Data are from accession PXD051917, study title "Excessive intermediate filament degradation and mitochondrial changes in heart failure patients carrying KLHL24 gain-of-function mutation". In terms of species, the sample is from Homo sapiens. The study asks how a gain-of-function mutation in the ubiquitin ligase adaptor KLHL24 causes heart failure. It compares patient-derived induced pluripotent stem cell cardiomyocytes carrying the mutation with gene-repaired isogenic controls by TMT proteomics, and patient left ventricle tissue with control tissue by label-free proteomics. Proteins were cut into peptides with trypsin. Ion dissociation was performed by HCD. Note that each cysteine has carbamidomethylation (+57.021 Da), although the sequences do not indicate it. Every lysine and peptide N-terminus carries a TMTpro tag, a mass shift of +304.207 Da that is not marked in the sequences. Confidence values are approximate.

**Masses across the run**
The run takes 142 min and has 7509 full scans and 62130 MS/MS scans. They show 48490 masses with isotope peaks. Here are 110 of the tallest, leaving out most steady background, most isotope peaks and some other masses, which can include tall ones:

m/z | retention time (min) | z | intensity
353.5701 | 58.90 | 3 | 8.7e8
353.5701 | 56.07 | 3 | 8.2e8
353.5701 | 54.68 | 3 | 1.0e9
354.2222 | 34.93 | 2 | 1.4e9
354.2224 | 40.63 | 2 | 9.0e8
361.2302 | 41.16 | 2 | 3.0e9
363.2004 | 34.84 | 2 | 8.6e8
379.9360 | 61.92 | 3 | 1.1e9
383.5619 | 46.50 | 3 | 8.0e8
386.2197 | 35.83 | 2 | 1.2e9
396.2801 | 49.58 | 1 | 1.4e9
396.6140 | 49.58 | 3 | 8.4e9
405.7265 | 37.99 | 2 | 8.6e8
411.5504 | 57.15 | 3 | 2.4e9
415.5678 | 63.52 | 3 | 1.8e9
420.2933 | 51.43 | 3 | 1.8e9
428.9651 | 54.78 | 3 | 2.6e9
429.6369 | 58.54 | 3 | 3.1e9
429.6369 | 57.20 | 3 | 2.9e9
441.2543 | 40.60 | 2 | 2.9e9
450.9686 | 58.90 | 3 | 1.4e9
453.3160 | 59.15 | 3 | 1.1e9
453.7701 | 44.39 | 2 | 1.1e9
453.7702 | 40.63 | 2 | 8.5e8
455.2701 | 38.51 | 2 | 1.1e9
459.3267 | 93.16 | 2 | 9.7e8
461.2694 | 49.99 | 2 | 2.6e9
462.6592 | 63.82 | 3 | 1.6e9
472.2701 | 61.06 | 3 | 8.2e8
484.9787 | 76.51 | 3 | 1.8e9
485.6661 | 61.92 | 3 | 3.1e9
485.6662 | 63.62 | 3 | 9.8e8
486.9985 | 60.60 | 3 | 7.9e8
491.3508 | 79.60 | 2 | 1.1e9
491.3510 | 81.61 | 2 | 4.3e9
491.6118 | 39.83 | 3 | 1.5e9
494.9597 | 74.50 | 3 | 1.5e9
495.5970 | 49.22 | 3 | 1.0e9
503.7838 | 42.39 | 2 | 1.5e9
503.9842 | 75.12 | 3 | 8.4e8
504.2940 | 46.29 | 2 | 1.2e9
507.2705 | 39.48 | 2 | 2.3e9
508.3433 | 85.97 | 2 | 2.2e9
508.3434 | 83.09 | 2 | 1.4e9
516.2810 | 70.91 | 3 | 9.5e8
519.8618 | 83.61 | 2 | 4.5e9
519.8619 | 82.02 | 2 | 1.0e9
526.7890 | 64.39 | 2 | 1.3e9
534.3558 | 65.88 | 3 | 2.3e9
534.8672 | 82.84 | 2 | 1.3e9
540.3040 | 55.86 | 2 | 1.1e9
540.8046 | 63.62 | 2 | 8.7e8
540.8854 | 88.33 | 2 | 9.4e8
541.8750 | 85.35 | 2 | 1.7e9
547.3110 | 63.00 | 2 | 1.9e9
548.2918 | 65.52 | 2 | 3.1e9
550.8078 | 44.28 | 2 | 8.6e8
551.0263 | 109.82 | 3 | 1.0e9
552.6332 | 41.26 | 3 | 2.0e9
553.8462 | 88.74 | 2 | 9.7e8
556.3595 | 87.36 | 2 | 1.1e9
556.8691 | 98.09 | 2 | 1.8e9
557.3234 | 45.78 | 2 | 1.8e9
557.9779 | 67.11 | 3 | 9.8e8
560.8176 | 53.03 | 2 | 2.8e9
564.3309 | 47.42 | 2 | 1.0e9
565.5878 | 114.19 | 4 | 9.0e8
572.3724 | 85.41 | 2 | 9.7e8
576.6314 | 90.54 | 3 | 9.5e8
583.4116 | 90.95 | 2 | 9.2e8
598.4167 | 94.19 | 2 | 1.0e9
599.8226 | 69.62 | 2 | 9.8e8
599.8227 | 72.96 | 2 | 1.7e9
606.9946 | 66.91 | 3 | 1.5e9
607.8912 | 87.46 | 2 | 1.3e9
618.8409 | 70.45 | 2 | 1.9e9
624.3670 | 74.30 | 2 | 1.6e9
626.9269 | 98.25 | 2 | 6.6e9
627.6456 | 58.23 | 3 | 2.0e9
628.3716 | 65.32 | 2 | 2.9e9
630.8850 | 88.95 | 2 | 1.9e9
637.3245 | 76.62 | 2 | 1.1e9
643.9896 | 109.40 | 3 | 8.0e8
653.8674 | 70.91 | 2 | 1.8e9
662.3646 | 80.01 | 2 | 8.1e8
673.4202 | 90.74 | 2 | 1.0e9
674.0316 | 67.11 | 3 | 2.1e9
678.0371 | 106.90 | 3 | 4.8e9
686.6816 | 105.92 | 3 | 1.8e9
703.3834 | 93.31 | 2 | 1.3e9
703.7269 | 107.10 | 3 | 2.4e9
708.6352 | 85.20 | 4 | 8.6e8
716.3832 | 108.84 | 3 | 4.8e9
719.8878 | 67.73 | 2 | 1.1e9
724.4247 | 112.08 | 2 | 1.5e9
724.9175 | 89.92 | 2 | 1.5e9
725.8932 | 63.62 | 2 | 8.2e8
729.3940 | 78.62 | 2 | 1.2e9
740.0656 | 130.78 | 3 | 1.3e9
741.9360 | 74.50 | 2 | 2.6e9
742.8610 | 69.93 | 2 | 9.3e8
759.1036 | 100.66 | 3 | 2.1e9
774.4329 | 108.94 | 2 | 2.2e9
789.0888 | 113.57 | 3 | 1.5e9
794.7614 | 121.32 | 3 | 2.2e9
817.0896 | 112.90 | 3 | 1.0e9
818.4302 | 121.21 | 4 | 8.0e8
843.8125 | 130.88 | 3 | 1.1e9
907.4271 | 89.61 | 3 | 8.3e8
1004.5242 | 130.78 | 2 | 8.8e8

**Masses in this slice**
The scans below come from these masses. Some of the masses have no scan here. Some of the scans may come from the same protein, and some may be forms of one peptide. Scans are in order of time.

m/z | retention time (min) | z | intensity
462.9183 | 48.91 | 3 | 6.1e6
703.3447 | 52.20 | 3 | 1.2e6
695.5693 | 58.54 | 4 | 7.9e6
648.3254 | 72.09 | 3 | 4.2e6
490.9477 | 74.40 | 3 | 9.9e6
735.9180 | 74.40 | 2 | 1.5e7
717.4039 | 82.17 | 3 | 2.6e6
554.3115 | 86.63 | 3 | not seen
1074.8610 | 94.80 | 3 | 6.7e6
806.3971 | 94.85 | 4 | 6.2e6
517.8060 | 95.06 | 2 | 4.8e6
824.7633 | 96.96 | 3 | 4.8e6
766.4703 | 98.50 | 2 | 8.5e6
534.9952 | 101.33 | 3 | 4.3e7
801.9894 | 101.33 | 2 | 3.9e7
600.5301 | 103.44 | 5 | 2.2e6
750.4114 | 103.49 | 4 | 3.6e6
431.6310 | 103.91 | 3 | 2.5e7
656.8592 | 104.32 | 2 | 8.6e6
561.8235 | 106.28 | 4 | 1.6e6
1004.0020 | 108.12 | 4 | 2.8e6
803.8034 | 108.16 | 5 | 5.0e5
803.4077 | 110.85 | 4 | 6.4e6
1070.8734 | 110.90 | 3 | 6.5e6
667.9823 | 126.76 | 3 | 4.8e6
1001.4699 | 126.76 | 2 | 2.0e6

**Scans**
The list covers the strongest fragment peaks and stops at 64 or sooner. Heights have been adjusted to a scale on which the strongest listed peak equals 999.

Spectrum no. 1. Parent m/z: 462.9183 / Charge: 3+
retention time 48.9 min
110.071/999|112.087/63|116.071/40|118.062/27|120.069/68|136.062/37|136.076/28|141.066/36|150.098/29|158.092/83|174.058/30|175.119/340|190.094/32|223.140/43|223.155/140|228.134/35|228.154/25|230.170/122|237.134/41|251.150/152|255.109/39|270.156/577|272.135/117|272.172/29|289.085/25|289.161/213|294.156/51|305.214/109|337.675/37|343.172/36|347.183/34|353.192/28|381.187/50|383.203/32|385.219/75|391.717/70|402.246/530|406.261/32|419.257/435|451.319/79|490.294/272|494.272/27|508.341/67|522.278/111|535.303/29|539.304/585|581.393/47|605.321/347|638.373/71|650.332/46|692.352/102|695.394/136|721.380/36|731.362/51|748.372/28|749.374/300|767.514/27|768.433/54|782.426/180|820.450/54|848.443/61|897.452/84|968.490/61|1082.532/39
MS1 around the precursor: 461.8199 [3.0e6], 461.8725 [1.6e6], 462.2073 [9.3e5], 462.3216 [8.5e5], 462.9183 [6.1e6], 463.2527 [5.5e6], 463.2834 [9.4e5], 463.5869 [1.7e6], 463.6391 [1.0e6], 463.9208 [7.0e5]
Proposed sequence: NADSGVHLNR 99%
Peak assignments: 175.119 y1 +R, 289.161 y2 +N, 402.246 y3 +L, 539.304 y4 +H, 270.156 y4++, 638.373 y5 +V, 695.394 y6 +G, 782.426 y7 +S, 391.717 y7++, 897.452 y8 +D, 968.490 y9 +A, 419.257 b1 +N, 490.294 b2 +A, 605.321 b3 +D, 692.352 b4 +S, 749.374 b5 +G, 848.443 b6 +V, 158.092 y1-NH3, 272.135 y2-NH3, 385.219 y3-NH3, 522.278 y4-NH3, 383.203 y7-NH3++, 731.362 b5-H2O, 721.380 a5, 820.450 a6, 223.155 int. HL-CO, 228.134 int. LN, 237.134 int. VH, 251.150 int. HL, 294.156 int. GVH, 381.187 int. SGVH, 110.071 immonium H, 112.087 immonium R-NH3, 305.214 tag ion

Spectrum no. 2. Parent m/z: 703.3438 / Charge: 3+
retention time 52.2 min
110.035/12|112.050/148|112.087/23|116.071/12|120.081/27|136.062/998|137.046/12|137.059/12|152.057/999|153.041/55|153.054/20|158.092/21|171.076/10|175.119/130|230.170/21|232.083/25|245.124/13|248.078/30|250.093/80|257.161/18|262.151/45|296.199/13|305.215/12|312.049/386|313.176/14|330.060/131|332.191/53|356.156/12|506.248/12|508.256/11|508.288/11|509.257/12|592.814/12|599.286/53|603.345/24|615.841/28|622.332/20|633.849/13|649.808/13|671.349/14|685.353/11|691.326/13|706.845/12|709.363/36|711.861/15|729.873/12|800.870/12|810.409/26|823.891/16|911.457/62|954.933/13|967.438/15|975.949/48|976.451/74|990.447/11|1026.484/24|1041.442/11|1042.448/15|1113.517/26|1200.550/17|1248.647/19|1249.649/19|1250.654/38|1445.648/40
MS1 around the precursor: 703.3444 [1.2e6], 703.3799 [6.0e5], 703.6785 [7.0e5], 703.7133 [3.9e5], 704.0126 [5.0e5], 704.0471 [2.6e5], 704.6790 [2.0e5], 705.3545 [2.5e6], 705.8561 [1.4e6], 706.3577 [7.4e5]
Proposed sequence: RSDGSTSSDTTSNSFVR 90%
Peak assignments: 175.119 y1 +R, 508.288 y4 +SFV, 622.332 y5 +N, 709.363 y6 +S, 810.409 y7 +T, 911.457 y8 +T, 1026.484 y9 +D, 1113.517 y10 +S, 1200.550 y11 +S, 1445.648 y14 +GST, 332.191 b3++ +RSD, 599.286 b9++, 649.808 b10++ +T, 800.870 b13++ +TSN, 158.092 y1-NH3, 257.161 y2-NH3, 691.326 b11-H2O++, 112.087 immonium R-NH3, 120.081 immonium F, 305.215 tag ion

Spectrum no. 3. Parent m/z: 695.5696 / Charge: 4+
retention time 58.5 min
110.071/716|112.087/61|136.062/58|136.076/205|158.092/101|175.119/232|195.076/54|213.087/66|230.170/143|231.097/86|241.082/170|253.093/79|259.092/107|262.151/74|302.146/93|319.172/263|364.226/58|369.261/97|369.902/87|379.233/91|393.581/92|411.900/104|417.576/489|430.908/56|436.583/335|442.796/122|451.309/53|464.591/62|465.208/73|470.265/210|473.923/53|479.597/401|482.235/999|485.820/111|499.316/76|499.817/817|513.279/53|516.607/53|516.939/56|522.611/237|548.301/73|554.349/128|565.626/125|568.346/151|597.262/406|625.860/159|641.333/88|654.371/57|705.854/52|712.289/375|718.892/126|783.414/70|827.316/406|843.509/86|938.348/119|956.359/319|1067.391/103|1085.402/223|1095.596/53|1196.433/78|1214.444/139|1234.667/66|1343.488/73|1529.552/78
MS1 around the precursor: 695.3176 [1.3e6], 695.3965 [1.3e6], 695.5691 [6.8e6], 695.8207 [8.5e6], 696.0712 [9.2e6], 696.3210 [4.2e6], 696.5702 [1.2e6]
Proposed sequence: KFNHDGEEEEEDDDYGSR 99%
Peak assignments: 175.119 y1 +R, 262.151 y2 +S, 319.172 y3 +G, 482.235 y4 +Y, 597.262 y5 +D, 712.289 y6 +D, 827.316 y7 +D, 956.359 y8 +E, 1085.402 y9 +E, 1214.444 y10 +E, 1343.488 y11 +E, 1529.552 y13 +GE, 369.261 b1++ +K, 442.796 b2++ +F, 499.817 b3++ +N, 568.346 b4++ +H, 379.233 b4+++, 625.860 b5++ +D, 417.576 b5+++, 654.371 b6++ +G, 436.583 b6+++, 718.892 b7++ +E, 479.597 b7+++, 783.414 b8++ +E, 522.611 b8+++, 565.626 b9+++ +E, 158.092 y1-NH3, 302.146 y3-NH3, 465.208 y4-NH3, 938.348 y8-H2O, 1067.391 y9-H2O, 1196.433 y10-H2O, 231.097 int. EE-CO, 241.082 int. EE-H2O, 253.093 int. HD, 259.092 int. EE, 110.071 immonium H, 112.087 immonium R-NH3, 136.076 immonium Y

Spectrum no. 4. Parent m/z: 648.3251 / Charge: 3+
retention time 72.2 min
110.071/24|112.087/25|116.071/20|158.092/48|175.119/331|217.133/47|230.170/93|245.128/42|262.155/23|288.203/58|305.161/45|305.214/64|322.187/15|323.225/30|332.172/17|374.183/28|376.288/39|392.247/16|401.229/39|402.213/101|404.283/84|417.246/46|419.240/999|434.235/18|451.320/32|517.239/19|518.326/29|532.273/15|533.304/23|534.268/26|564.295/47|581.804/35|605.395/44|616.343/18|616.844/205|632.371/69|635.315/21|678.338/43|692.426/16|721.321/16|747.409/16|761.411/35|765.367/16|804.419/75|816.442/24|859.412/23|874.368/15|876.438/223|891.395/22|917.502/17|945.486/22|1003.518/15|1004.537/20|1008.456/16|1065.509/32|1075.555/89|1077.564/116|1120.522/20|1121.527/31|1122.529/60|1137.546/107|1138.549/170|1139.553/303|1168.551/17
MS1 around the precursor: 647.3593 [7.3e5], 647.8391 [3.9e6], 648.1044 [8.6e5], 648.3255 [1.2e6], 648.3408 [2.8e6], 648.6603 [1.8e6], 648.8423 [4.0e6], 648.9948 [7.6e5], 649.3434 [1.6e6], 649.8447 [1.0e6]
Proposed sequence: SGDNSSSSLGDVVTGTR 99%
Peak assignments: 175.119 y1 +R, 434.235 y4 +TGT, 533.304 y5 +V, 632.371 y6 +V, 804.419 y8 +GD, 917.502 y9 +L, 1004.537 y10 +S, 392.247 b1 +S, 564.295 b3 +GD, 678.338 b4 +N, 765.367 b5 +S, 1139.553 b9, 158.092 y1-NH3, 1008.456 b8-H2O, 1122.529 b9-NH3, 112.087 immonium R-NH3, 305.214 tag ion
Probably mixed in: VNNEDPFR/2 at m/z 647.84, with 322.187 y2, 419.240 y3, 518.326 b2, 534.268 y4, 761.411 b4, 876.438 b5, 891.395 y7

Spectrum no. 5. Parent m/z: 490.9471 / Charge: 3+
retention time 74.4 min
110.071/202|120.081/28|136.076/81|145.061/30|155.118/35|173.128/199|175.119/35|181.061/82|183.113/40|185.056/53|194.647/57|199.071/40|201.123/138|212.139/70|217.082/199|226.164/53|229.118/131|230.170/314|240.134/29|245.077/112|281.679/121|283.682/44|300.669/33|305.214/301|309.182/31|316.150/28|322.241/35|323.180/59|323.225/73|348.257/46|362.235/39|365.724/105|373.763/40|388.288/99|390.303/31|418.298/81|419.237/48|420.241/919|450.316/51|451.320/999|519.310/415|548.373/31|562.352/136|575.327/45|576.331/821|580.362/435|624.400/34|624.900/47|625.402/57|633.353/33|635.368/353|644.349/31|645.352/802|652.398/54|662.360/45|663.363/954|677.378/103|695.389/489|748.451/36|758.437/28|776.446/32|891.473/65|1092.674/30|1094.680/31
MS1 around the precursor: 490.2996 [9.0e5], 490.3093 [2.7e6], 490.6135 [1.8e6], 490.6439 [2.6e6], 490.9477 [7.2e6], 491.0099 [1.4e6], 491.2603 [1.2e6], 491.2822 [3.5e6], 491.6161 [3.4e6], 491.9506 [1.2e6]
Proposed sequence: DVGSLDEK 99%
Peak assignments: 451.320 y1 +K, 226.164 y1++, 580.362 y2 +E, 695.389 y3 +D, 420.241 b1 +D, 519.310 b2 +V, 576.331 b3 +G, 663.363 b4 +S, 776.446 b5 +L, 891.473 b6 +D, 562.352 y2-H2O, 281.679 y2-H2O++, 677.378 y3-H2O, 645.352 b4-H2O, 758.437 b5-H2O, 635.368 a4, 748.451 a5, 145.061 int. GS, 173.128 int. SL-CO, 183.113 int. SL-H2O, 201.123 int. SL, 217.082 int. DE-CO, 229.118 int. LD, 245.077 int. DE, 316.150 int. SLD, 305.214 tag ion

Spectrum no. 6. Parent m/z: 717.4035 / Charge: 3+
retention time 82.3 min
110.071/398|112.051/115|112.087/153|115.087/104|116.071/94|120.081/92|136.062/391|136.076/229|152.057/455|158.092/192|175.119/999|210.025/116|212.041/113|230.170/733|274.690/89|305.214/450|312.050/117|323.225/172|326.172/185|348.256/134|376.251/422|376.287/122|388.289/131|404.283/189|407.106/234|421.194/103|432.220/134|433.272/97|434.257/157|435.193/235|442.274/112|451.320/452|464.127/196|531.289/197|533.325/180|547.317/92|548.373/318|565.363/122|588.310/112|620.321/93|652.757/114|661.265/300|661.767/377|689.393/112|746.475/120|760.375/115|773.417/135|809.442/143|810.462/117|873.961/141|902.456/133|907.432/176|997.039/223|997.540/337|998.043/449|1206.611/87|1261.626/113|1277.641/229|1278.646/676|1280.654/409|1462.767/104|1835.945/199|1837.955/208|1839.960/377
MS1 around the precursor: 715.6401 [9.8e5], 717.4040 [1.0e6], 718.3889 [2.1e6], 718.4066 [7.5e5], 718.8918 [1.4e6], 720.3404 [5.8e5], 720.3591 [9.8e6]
Proposed sequence: VEGPKEELEVAGER 99%
Peak assignments: 175.119 y1 +R, 432.220 y4 +AGE, 531.289 y5 +V, 773.417 y7 +LE, 902.456 y8 +E, 809.442 y12++, 873.961 y13++ +E, 404.283 b1 +V, 533.325 b2 +E, 689.393 b7++, 810.462 b9++ +LE, 158.092 y1-NH3, 376.287 a1, 112.087 immonium R-NH3, 305.214 tag ion

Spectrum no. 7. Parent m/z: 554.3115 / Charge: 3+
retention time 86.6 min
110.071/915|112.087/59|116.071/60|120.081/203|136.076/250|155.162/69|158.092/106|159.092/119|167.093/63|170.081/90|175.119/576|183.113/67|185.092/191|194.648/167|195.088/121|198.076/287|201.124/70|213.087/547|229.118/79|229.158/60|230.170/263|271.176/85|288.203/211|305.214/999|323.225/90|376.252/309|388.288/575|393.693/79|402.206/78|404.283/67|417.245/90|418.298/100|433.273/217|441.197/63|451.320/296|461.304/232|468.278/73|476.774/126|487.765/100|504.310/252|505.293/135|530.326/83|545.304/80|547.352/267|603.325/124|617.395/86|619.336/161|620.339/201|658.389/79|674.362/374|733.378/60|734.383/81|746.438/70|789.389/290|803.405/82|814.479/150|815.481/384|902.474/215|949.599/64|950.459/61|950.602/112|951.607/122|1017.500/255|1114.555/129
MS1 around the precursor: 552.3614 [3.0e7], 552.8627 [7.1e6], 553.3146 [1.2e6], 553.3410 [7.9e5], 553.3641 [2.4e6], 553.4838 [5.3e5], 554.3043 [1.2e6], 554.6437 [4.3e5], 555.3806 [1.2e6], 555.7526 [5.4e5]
Proposed sequence: QAIEEQLQLER 85%
Peak assignments: 175.119 y1 +R, 417.245 y3 +LE, 545.304 y4 +Q, 658.389 y5 +L, 433.273 b1 +Q, 504.310 b2 +A, 617.395 b3 +I, 746.438 b4 +E, 158.092 y1-NH3, 112.087 immonium R-NH3, 305.214 tag ion

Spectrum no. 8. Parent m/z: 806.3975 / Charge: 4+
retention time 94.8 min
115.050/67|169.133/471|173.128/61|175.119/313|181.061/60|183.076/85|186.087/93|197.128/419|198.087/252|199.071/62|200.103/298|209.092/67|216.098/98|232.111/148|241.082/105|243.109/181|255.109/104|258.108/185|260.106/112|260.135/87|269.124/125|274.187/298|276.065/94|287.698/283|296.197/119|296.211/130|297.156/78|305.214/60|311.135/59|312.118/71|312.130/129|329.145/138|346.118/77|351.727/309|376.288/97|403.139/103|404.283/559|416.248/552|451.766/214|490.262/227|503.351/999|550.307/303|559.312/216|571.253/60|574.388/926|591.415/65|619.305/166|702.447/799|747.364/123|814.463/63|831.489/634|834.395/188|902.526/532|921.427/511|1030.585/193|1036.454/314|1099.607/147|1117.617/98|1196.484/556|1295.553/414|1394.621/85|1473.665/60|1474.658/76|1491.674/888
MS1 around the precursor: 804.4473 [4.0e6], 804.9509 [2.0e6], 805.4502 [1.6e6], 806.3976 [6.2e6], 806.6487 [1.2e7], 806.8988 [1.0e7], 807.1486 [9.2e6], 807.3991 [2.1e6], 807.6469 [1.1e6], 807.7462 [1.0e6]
Proposed sequence: VVAQEAQSLGGQCVPVVCDSSQESEVR 99%
Peak assignments: 175.119 y1 +R, 274.187 y2 +V, 490.262 y4 +SE, 619.305 y5 +E, 747.364 y6 +Q, 834.395 y7 +S, 921.427 y8 +S, 1036.454 y9 +D, 1196.484 y10 +C, 1295.553 y11 +V, 1394.621 y12 +V, 1491.674 y13 +P, 404.283 b1 +V, 503.351 b2 +V, 574.388 b3 +A, 702.447 b4 +Q, 831.489 b5 +E, 902.526 b6 +A, 1030.585 b7 +Q, 1117.617 b8 +S, 1473.665 y13-H2O, 1474.658 y13-NH3, 814.463 b5-NH3, 1099.607 b8-H2O, 376.288 a1, 115.050 int. GG, 169.133 int. VP-CO, 186.087 int. GQ, 197.128 int. VP, 198.087 int. QS-H2O, 200.103 int. AQ, 216.098 int. QS, 232.111 int. CV-CO, 243.109 int. GGQ, 258.108 int. QE, 260.106 int. CV, 276.065 int. CD, 296.197 int. VPV, 311.135 int. AQE-H2O, 329.145 int. AQE, 346.118 int. GQC, 403.139 int. GGQC, 571.253 int. PVVCD, 305.214 tag ion

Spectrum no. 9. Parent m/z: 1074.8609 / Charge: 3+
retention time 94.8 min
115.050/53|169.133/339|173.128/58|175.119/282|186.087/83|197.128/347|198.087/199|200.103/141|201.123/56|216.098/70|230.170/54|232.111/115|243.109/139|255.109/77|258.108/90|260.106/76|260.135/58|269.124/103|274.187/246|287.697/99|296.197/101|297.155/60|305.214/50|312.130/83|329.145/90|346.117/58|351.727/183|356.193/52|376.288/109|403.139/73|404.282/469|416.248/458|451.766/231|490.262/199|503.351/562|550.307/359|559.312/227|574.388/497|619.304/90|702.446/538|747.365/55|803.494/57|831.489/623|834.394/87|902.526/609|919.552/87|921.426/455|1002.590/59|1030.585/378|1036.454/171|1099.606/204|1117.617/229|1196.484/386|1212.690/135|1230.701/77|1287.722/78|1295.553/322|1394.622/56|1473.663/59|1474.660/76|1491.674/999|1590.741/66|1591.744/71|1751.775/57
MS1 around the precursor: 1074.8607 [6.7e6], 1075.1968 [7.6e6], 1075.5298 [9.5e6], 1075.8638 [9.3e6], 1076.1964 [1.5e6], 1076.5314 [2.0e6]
The same neutral mass as scan 8, at another charge and at about the same time. Recurring here: that scan's y6, y7, y8, y9, y10, y11, y12 and y13.
Proposed sequence: VVAQEAQSLGGQCVPVVCDSSQESEVR 99%
Peak assignments: 175.119 y1 +R, 274.187 y2 +V, 490.262 y4 +SE, 619.304 y5 +E, 747.365 y6 +Q, 834.394 y7 +S, 921.426 y8 +S, 1036.454 y9 +D, 1196.484 y10 +C, 1295.553 y11 +V, 1394.622 y12 +V, 1491.674 y13 +P, 1590.741 y14 +V, 404.282 b1 +V, 503.351 b2 +V, 574.388 b3 +A, 702.446 b4 +Q, 831.489 b5 +E, 902.526 b6 +A, 1030.585 b7 +Q, 1117.617 b8 +S, 1230.701 b9 +L, 1287.722 b10 +G, 1473.663 y13-H2O, 1099.606 b8-H2O, 1212.690 b9-H2O, 376.288 a1, 803.494 a5, 1002.590 a7, 115.050 int. GG, 169.133 int. VP-CO, 173.128 int. SL-CO, 186.087 int. GQ, 197.128 int. VP, 198.087 int. QS-H2O, 200.103 int. AQ, 201.123 int. SL, 216.098 int. QS, 232.111 int. CV-CO, 243.109 int. GGQ, 258.108 int. QE, 260.106 int. CV, 296.197 int. VPV, 329.145 int. AQE, 346.117 int. GQC, 356.193 int. LGGQ, 403.139 int. GGQC, 305.214 tag ion, 1474.660 y13-H2O 13C, 1591.744 y14 13C

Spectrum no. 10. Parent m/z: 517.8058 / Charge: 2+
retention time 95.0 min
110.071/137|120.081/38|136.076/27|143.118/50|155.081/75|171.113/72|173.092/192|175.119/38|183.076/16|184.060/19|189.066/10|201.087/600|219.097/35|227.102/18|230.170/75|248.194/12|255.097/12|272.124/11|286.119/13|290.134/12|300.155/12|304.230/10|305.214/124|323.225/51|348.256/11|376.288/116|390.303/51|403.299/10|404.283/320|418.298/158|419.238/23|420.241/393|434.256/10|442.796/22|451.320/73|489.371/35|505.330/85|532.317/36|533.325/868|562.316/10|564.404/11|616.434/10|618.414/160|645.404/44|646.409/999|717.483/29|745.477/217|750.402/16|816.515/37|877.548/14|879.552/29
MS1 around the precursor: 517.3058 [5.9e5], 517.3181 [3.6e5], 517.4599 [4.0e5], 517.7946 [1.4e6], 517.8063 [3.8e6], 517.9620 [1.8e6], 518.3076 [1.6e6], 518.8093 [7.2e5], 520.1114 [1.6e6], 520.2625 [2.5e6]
Proposed sequence: DLIVAEA 85%
Peak assignments: 219.097 y2 +EA, 290.134 y3 +A, 420.241 b1 +D, 533.325 b2 +L, 646.409 b3 +I, 745.477 b4 +V, 816.515 b5 +A, 201.087 y2-H2O, 272.124 y3-H2O, 505.330 a2, 618.414 a3, 717.483 a4, 143.118 int. VA-CO, 171.113 int. VA, 300.155 int. VAE, 305.214 tag ion

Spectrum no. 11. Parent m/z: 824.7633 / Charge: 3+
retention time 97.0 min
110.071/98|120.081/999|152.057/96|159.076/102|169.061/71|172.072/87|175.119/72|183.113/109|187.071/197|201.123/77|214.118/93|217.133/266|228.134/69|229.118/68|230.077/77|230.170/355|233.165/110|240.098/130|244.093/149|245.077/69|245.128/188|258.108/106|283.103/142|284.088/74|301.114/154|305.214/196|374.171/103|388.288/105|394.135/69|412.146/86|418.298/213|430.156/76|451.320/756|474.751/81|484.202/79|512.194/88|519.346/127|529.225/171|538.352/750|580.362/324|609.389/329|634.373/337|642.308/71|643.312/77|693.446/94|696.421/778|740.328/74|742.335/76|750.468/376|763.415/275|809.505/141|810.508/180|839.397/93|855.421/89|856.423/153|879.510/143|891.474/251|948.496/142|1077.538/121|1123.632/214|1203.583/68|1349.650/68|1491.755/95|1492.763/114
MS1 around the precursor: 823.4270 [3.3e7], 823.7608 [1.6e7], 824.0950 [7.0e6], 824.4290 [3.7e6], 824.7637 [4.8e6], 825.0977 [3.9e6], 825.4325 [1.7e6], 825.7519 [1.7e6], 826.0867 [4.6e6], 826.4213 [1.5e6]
Proposed sequence: LTDEQGEGSQPFEGLEK 99%
Peak assignments: 451.320 y1 +K, 580.362 y2 +E, 693.446 y3 +L, 750.468 y4 +G, 879.510 y5 +E, 1123.632 y7 +PF, 418.298 b1 +L, 519.346 b2 +T, 634.373 b3 +D, 763.415 b4 +E, 891.474 b5 +Q, 948.496 b6 +G, 1077.538 b7 +E, 1349.650 b10 +GSQ, 1203.583 b9-H2O, 244.093 int. GEG, 374.171 int. PFE, 430.156 int. DEQG, 120.081 immonium F, 305.214 tag ion

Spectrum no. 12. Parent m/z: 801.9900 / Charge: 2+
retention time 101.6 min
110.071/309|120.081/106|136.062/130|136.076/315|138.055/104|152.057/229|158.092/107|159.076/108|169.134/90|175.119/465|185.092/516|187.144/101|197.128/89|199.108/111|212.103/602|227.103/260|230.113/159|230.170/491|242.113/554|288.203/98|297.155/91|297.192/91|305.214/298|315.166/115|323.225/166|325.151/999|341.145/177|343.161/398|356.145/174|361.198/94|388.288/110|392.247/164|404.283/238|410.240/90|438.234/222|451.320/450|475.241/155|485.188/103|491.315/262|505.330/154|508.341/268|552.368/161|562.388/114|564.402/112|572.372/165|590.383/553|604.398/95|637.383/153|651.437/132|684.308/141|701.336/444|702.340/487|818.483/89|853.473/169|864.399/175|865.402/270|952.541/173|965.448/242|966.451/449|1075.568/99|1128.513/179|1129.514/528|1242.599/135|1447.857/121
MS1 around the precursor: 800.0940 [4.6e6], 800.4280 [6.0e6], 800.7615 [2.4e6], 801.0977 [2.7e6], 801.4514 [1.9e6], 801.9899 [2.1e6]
Proposed sequence: SLFSNVVTK 90%
Peak assignments: 451.320 y1 +K, 552.368 y2 +T, 651.437 y3 +V, 392.247 b1 +S, 505.330 b2 +L, 853.473 b5 +FSN, 952.541 b6 +V, 120.081 immonium F, 305.214 tag ion

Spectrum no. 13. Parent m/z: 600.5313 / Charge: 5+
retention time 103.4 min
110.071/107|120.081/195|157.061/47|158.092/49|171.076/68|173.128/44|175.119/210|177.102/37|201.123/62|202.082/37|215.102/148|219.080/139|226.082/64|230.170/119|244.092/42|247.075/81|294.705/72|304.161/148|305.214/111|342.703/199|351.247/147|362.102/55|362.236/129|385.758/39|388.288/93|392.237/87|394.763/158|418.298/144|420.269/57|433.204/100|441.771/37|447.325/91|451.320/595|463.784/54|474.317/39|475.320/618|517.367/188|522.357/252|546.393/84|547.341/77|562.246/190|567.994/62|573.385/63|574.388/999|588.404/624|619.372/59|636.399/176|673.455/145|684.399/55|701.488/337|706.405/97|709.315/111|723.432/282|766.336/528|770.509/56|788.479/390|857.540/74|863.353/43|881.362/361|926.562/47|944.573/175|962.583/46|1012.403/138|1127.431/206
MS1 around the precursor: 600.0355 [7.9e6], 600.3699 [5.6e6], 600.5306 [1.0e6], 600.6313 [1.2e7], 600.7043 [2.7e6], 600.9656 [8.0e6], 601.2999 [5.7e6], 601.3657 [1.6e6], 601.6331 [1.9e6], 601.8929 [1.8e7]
Proposed sequence: LEHVVEEEKVDISEDGMK 90%
Peak assignments: 451.320 y1 +K, 418.298 b1 +L, 547.341 b2 +E, 684.399 b3 +H, 342.703 b3++, 392.237 b4++ +V, 441.771 b5++ +V, 567.994 b9+++, 110.071 immonium H, 305.214 tag ion
Probably mixed in: GLVVDMDGFEEER/3 at m/z 600.63, with 175.119 y1, 304.161 y2, 433.204 y3, 475.320 b2, 562.246 y4, 574.388 b3, 673.455 b4, 709.315 y5, 766.336 y6, 788.479 b5, 881.362 y7, 1012.403 y8, 1127.431 y9

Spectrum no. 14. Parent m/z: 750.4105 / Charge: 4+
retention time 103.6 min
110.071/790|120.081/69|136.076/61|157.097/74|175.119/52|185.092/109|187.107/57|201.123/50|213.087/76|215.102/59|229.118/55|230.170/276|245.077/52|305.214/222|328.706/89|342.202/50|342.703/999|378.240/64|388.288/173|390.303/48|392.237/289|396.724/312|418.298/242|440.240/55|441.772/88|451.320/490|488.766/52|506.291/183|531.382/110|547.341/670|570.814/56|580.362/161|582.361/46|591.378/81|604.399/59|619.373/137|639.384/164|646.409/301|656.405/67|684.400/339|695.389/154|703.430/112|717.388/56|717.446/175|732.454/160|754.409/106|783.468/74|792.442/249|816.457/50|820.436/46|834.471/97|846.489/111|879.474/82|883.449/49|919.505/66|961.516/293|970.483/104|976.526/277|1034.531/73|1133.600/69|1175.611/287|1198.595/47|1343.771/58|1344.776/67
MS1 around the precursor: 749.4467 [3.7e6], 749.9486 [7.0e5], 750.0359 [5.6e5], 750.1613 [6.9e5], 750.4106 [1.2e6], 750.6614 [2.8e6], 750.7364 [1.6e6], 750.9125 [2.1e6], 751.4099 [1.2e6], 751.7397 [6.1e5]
Same neutral mass as scan 13, at another charge and at about the same time. Recurring here: scan 13's b1, b2, b3, b3++, b4++, b5++ and y1.
Proposed sequence: LEHVVEEEKVDISEDGMK 99%
Peak assignments: 451.320 y1 +K, 582.361 y2 +M, 639.384 y3 +G, 754.409 y4 +D, 883.449 y5 +E, 970.483 y6 +S, 1198.595 y8 +DI, 418.298 b1 +L, 547.341 b2 +E, 684.400 b3 +H, 342.703 b3++, 783.468 b4 +V, 392.237 b4++, 441.772 b5++ +V, 506.291 b6++ +E, 570.814 b7++ +E, 390.303 a1, 656.405 a3, 187.107 int. VD-CO, 201.123 int. IS, 215.102 int. VD, 229.118 int. VE, 245.077 int. ED, 820.436 int. EEEK, 110.071 immonium H, 305.214 tag ion
Probably mixed in: LLDAEDVDVPSPDEK/3 at m/z 750.74, with 531.382 b2, 580.362 y2, 646.409 b3, 695.389 y3, 717.446 b4, 792.442 y4, 846.489 b5, 879.474 y5, 961.516 b6, 976.526 y6, 1175.611 b8

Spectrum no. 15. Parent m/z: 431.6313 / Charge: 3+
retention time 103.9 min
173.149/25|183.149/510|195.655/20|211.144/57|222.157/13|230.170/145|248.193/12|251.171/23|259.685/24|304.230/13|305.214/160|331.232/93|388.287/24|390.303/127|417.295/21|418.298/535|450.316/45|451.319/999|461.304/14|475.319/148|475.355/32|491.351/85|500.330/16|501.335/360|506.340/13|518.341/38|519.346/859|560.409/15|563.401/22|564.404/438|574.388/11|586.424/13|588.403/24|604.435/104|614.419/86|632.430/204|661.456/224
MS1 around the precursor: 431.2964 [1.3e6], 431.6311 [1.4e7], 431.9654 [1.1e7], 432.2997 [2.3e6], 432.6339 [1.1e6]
Proposed sequence: unassigned

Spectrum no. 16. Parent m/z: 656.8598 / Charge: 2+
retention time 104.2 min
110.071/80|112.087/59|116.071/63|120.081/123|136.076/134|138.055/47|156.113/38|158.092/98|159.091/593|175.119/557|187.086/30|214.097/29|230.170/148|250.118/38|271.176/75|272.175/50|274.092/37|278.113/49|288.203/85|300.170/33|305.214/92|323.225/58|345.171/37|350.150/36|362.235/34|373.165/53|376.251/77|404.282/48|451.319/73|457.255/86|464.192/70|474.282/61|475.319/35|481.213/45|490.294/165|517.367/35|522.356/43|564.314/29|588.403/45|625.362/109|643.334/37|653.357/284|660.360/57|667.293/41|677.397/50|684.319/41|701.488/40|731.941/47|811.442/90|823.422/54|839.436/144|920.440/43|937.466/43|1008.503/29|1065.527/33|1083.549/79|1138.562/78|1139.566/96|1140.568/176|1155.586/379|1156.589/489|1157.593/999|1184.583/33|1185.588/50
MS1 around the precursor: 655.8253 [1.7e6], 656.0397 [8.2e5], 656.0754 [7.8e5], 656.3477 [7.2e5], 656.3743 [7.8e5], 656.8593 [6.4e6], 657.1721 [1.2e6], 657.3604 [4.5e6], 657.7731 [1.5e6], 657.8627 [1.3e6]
Proposed sequence: ANYWWLR 99%
Peak assignments: 175.119 y1 +R, 288.203 y2 +L, 474.282 y3 +W, 660.360 y4 +W, 823.422 y5 +Y, 937.466 y6 +N, 376.251 b1 +A, 490.294 b2 +N, 653.357 b3 +Y, 839.436 b4 +W, 158.092 y1-NH3, 271.176 y2-NH3, 457.255 y3-NH3, 643.334 y4-NH3, 920.440 y6-NH3, 625.362 a3, 811.442 a4, 464.192 int. NYW, 112.087 immonium R-NH3, 136.076 immonium Y, 159.091 immonium W, 305.214 tag ion

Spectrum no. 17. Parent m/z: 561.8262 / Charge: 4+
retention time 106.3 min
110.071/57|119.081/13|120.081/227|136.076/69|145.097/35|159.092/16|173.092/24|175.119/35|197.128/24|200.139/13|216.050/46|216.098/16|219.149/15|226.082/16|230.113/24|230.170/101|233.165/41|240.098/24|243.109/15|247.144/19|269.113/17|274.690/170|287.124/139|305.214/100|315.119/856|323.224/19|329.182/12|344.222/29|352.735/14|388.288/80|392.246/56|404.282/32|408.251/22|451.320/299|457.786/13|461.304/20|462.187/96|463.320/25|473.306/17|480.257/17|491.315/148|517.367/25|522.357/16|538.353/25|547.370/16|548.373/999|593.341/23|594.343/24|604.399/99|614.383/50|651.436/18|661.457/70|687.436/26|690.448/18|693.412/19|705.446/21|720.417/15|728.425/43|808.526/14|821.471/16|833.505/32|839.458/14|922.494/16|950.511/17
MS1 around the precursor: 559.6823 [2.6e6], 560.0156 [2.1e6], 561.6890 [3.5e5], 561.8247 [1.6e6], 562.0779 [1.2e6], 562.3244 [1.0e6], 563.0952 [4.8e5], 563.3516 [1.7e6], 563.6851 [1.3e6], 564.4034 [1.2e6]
Proposed sequence: SVLTQVLTNQQNYK 99%
Peak assignments: 451.320 y1 +K, 614.383 y2 +Y, 728.425 y3 +N, 392.246 b1 +S, 491.315 b2 +V, 604.399 b3 +L, 705.446 b4 +T, 833.505 b5 +Q, 839.458 y4-NH3, 473.306 b2-H2O, 687.436 b4-H2O, 463.320 a2, 136.076 immonium Y, 305.214 tag ion

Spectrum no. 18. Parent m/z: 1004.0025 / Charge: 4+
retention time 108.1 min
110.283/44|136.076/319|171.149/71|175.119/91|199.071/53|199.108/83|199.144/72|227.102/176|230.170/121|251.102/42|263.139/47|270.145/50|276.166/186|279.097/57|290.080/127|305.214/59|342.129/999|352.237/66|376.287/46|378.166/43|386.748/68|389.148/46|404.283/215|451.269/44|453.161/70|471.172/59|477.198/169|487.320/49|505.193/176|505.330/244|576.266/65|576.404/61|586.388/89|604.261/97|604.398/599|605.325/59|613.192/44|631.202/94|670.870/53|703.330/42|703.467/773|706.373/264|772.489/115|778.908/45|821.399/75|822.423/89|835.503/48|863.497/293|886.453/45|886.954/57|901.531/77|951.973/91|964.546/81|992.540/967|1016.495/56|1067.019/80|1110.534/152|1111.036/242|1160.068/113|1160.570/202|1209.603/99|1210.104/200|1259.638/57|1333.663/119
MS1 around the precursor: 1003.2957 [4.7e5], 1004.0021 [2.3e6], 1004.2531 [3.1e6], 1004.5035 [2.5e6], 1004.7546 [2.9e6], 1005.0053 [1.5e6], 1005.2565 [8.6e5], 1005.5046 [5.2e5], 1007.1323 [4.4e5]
Proposed sequence: VTVVCEPEDYVVVSTEMQSSESKDTSLETR 99%
Peak assignments: 175.119 y1 +R, 276.166 y2 +T, 605.325 y5 +SLE, 706.373 y6 +T, 821.399 y7 +D, 670.870 y9++ +SK, 778.908 y11++ +SE, 822.423 y12++ +S, 886.453 y13++ +Q, 951.973 y14++ +M, 1016.495 y15++ +E, 1067.019 y16++ +T, 1110.534 y17++ +S, 1160.068 y18++ +V, 1209.603 y19++ +V, 404.283 b1 +V, 505.330 b2 +T, 604.398 b3 +V, 703.467 b4 +V, 863.497 b5 +C, 992.540 b6 +E, 1333.663 b9 +PED, 487.320 b2-H2O, 586.388 b3-H2O, 376.287 a1, 576.404 a3, 835.503 a5, 964.546 a6, 171.149 int. VV-CO, 199.108 int. EP-CO, 199.144 int. VV, 227.102 int. EP, 251.102 int. DY-CO, 263.139 int. YV, 279.097 int. DY, 290.080 int. CE, 342.129 int. PED, 378.166 int. DYV, 389.148 int. VCE, 471.172 int. EPED, 505.193 int. PEDY, 604.261 int. PEDYV, 703.330 int. PEDYVV, 136.076 immonium Y, 305.214 tag ion, 886.954 y13++ 13C, 1111.036 y17++ 13C, 1160.570 y18++ 13C, 1210.104 y19++ 13C

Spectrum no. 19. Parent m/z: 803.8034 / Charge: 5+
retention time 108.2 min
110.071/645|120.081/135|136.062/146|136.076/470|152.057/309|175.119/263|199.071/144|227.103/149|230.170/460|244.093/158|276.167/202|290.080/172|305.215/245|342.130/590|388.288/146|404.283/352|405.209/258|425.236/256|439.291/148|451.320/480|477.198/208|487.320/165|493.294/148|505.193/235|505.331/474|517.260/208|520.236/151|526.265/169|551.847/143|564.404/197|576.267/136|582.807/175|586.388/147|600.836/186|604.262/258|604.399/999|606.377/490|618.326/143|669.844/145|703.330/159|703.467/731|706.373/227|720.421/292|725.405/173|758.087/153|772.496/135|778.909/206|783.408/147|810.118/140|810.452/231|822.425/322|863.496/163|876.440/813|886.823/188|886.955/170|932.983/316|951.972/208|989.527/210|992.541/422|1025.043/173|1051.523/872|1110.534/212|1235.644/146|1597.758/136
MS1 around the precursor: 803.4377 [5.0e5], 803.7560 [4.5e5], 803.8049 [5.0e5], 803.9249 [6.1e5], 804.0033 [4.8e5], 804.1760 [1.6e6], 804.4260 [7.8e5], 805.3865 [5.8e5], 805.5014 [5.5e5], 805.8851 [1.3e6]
Proposed sequence: VTVVCEPEDYVVVSTEMQSSESKDTSLETR with an M+2 precursor 90%
Peak assignments: 175.119 y1 +R, 276.167 y2 +T, 405.209 y3 +E, 706.373 y6 +TSL, 778.909 y11++, 822.425 y12++ +S, 951.972 y14++ +MQ, 1110.534 y17++ +STE, 404.283 b1 +V, 505.331 b2 +T, 604.399 b3 +V, 703.467 b4 +V, 863.496 b5 +C, 992.541 b6 +E, 487.320 b2-H2O, 586.388 b3-H2O, 342.130 int. PED, 505.193 int. PEDY, 604.262 int. PEDYV, 703.330 int. PEDYVV, 136.076 immonium Y, 305.215 tag ion

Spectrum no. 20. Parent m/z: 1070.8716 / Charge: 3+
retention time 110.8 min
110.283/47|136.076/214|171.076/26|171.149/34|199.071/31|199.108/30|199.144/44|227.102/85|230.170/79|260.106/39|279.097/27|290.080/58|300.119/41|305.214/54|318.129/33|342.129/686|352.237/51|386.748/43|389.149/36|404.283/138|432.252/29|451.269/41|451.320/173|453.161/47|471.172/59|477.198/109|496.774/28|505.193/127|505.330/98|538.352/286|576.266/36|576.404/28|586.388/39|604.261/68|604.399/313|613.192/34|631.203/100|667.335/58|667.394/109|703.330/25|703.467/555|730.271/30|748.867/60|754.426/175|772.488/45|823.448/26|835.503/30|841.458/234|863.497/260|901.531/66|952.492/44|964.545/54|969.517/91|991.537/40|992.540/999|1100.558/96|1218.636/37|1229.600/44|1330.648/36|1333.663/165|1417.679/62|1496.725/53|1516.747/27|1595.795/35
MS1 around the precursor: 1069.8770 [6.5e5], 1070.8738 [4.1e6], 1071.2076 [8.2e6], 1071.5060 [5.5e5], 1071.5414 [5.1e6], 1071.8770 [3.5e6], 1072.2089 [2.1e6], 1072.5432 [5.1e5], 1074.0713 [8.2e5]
Compared with scan 18, the neutral mass is about 802.39 Da lighter. Shared peaks include that scan's b1, b2, b3, b4, b5, b6 and b9.
Proposed sequence: VTVVCEPEDYVVVSTEMQSSESK 99%
Peak assignments: 451.320 y1 +K, 538.352 y2 +S, 667.394 y3 +E, 754.426 y4 +S, 841.458 y5 +S, 969.517 y6 +Q, 1100.558 y7 +M, 1229.600 y8 +E, 1330.648 y9 +T, 1417.679 y10 +S, 1516.747 y11 +V, 404.283 b1 +V, 505.330 b2 +T, 604.399 b3 +V, 703.467 b4 +V, 863.497 b5 +C, 992.540 b6 +E, 1218.636 b8 +PE, 1333.663 b9 +D, 1496.725 b10 +Y, 1595.795 b11 +V, 823.448 y5-H2O, 952.492 y6-NH3, 586.388 b3-H2O, 576.404 a3, 835.503 a5, 964.545 a6, 171.149 int. VV-CO, 199.108 int. EP-CO, 199.144 int. VV, 227.102 int. EP, 260.106 int. VC, 279.097 int. DY, 290.080 int. CE, 300.119 int. STE-H2O, 318.129 int. STE, 342.129 int. PED, 389.149 int. VCE, 471.172 int. EPED, 505.193 int. PEDY, 604.261 int. PEDYV, 703.330 int. PEDYVV, 136.076 immonium Y, 305.214 tag ion

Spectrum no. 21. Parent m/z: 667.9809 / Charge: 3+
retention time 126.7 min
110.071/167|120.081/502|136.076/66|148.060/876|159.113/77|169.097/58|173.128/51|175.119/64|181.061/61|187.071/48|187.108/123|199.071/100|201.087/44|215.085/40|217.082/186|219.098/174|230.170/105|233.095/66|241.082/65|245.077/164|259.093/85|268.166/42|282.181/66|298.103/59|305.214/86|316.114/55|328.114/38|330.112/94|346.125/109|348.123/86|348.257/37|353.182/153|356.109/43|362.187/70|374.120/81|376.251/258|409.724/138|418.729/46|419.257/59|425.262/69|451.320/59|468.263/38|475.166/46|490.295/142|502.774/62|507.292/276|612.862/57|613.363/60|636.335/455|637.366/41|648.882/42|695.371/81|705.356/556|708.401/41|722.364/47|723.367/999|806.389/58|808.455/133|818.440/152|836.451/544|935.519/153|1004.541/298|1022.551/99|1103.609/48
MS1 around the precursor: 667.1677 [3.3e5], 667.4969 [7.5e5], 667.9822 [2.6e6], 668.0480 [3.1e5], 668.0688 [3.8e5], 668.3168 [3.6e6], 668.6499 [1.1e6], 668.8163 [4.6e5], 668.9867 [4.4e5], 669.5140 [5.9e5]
Proposed sequence: AMESLVSVMTDEEGAE 99%
Peak assignments: 148.060 y1 +E, 219.098 y2 +A, 376.251 b1 +A, 507.292 b2 +M, 636.335 b3 +E, 723.367 b4 +S, 836.451 b5 +L, 935.519 b6 +V, 1022.551 b7 +S, 201.087 y2-H2O, 705.356 b4-H2O, 818.440 b5-H2O, 1004.541 b7-H2O, 1103.609 b8-H2O, 348.257 a1, 695.371 a4, 808.455 a5, 159.113 int. VS-CO, 169.097 int. VS-H2O, 187.071 int. EG, 187.108 int. VS, 199.071 int. ES-H2O, 215.085 int. MT-H2O, 217.082 int. ES, 233.095 int. MT, 241.082 int. EE-H2O, 245.077 int. DE, 259.093 int. EE, 298.103 int. EEG-H2O, 316.114 int. EEG, 328.114 int. TDE-H2O, 330.112 int. MES-H2O, 346.125 int. TDE, 348.123 int. MES, 356.109 int. DEE-H2O, 374.120 int. DEE, 475.166 int. TDEE, 305.214 tag ion

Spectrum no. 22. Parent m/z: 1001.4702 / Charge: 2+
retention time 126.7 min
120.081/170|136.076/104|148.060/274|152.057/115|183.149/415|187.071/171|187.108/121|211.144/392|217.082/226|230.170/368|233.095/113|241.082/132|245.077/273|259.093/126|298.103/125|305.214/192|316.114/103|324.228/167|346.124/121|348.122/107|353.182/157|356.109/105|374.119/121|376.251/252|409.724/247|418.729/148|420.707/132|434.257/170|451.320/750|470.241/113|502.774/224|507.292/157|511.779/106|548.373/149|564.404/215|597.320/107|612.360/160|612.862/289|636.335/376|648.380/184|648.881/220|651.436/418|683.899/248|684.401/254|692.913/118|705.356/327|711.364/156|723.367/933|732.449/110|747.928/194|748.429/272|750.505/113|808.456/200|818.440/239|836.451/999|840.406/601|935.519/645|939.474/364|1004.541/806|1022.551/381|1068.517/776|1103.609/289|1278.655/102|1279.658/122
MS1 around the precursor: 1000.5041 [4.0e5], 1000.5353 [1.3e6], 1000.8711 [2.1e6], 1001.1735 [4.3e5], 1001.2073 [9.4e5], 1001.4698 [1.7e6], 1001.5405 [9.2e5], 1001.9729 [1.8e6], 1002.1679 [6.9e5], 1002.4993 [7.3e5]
Same neutral mass as scan 21, at another charge and at about the same time. Recurring here: scan 21's b1, b2, b3, b4, b5, b6, b7 and y1.
Proposed sequence: AMESLVSVMTDEEGAE 99%
Peak assignments: 148.060 y1 +E, 376.251 b1 +A, 507.292 b2 +M, 636.335 b3 +E, 723.367 b4 +S, 836.451 b5 +L, 935.519 b6 +V, 1022.551 b7 +S, 705.356 b4-H2O, 818.440 b5-H2O, 1004.541 b7-H2O, 1103.609 b8-H2O, 808.456 a5, 298.103 int. EEG-H2O, 316.114 int. EEG, 346.124 int. TDE, 348.122 int. MES, 356.109 int. DEE-H2O, 374.119 int. DEE, 305.214 tag ion
Probably mixed in: EYNEVEPIILSVGEEDEVSIK/3 at m/z 1000.54, with 451.320 y1, 564.404 y2, 597.320 b2, 651.436 y3, 711.364 b3, 750.505 y4, 840.406 b4, 939.474 b5, 1068.517 b6, 1278.655 b8

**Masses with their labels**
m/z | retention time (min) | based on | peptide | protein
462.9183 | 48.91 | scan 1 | NADSGVHLNR | ZC3H14
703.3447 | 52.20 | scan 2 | RSDGSTSSDTTSNSFVR | CACNB1
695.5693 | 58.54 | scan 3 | KFNHDGEEEEEDDDYGSR | ZC3H14
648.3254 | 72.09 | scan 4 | SGDNSSSSLGDVVTGTR | CACNB1
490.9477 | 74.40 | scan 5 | DVGSLDEK | S100A13
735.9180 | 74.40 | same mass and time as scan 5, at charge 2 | DVGSLDEK | S100A13
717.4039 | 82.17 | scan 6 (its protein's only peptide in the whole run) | VEGPKEELEVAGER | ELK1 (rests on one peptide)
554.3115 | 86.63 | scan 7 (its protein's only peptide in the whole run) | QAIEEQLQLER | TCHP (rests on one peptide)
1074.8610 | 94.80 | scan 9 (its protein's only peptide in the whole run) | VVAQEAQSLGGQCVPVVCDSSQESEVR | DHRS1 (rests on one peptide)
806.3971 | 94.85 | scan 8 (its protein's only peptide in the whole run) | VVAQEAQSLGGQCVPVVCDSSQESEVR | DHRS1 (rests on one peptide)
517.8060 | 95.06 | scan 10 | DLIVAEA | RFC5
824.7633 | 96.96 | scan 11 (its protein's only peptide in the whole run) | LTDEQGEGSQPFEGLEK | ATG2B (rests on one peptide)
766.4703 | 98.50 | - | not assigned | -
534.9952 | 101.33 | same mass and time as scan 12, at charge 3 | SLFSNVVTK | ATIC
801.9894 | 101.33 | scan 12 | SLFSNVVTK | ATIC
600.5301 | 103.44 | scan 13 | LEHVVEEEKVDISEDGMK | RFC5
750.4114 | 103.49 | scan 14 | LEHVVEEEKVDISEDGMK | RFC5
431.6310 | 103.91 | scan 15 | not assigned | -
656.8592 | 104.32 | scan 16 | ANYWWLR | ATIC
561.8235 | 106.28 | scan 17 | SVLTQVLTNQQNYK | UBR3
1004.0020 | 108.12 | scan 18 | VTVVCEPEDYVVVSTEMQSSESKDTSLETR | ATIC
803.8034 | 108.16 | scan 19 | VTVVCEPEDYVVVSTEMQSSESKDTSLETR with an M+2 precursor | ATIC
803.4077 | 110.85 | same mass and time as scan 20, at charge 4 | VTVVCEPEDYVVVSTEMQSSESK | ATIC
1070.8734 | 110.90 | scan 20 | VTVVCEPEDYVVVSTEMQSSESK | ATIC
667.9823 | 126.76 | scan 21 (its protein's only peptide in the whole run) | AMESLVSVMTDEEGAE | DMD (or a close relative) (rests on one peptide)
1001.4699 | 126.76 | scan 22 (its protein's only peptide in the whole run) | AMESLVSVMTDEEGAE | DMD (or a close relative) (rests on one peptide)

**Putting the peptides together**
- Scans 1 and 3: 2 peptides of Zinc finger CCCH domain-containing protein 14 (ZC3H14, Q6PJT7). These scans cover residues 222-231 and 307-324 of its 736 residues.
- Scans 2 and 4: 2 peptides of Voltage-dependent L-type calcium channel subunit beta-1 (CACNB1, Q02641). These scans cover residues 40-56 and 186-202 of its 598 residues.
- Scans 10, 13 and 14: 2 peptides of Replication factor C subunit 5 (RFC5, P40937). These scans cover residues 186-203 and 334-340 of its 340 residues.
- Scans 12, 16, 18, 19 and 20: 4 peptides of Bifunctional purine biosynthesis protein ATIC (ATIC, P31939). These scans cover residues 142-171, 398-406 and 462-468 of its 592 residues.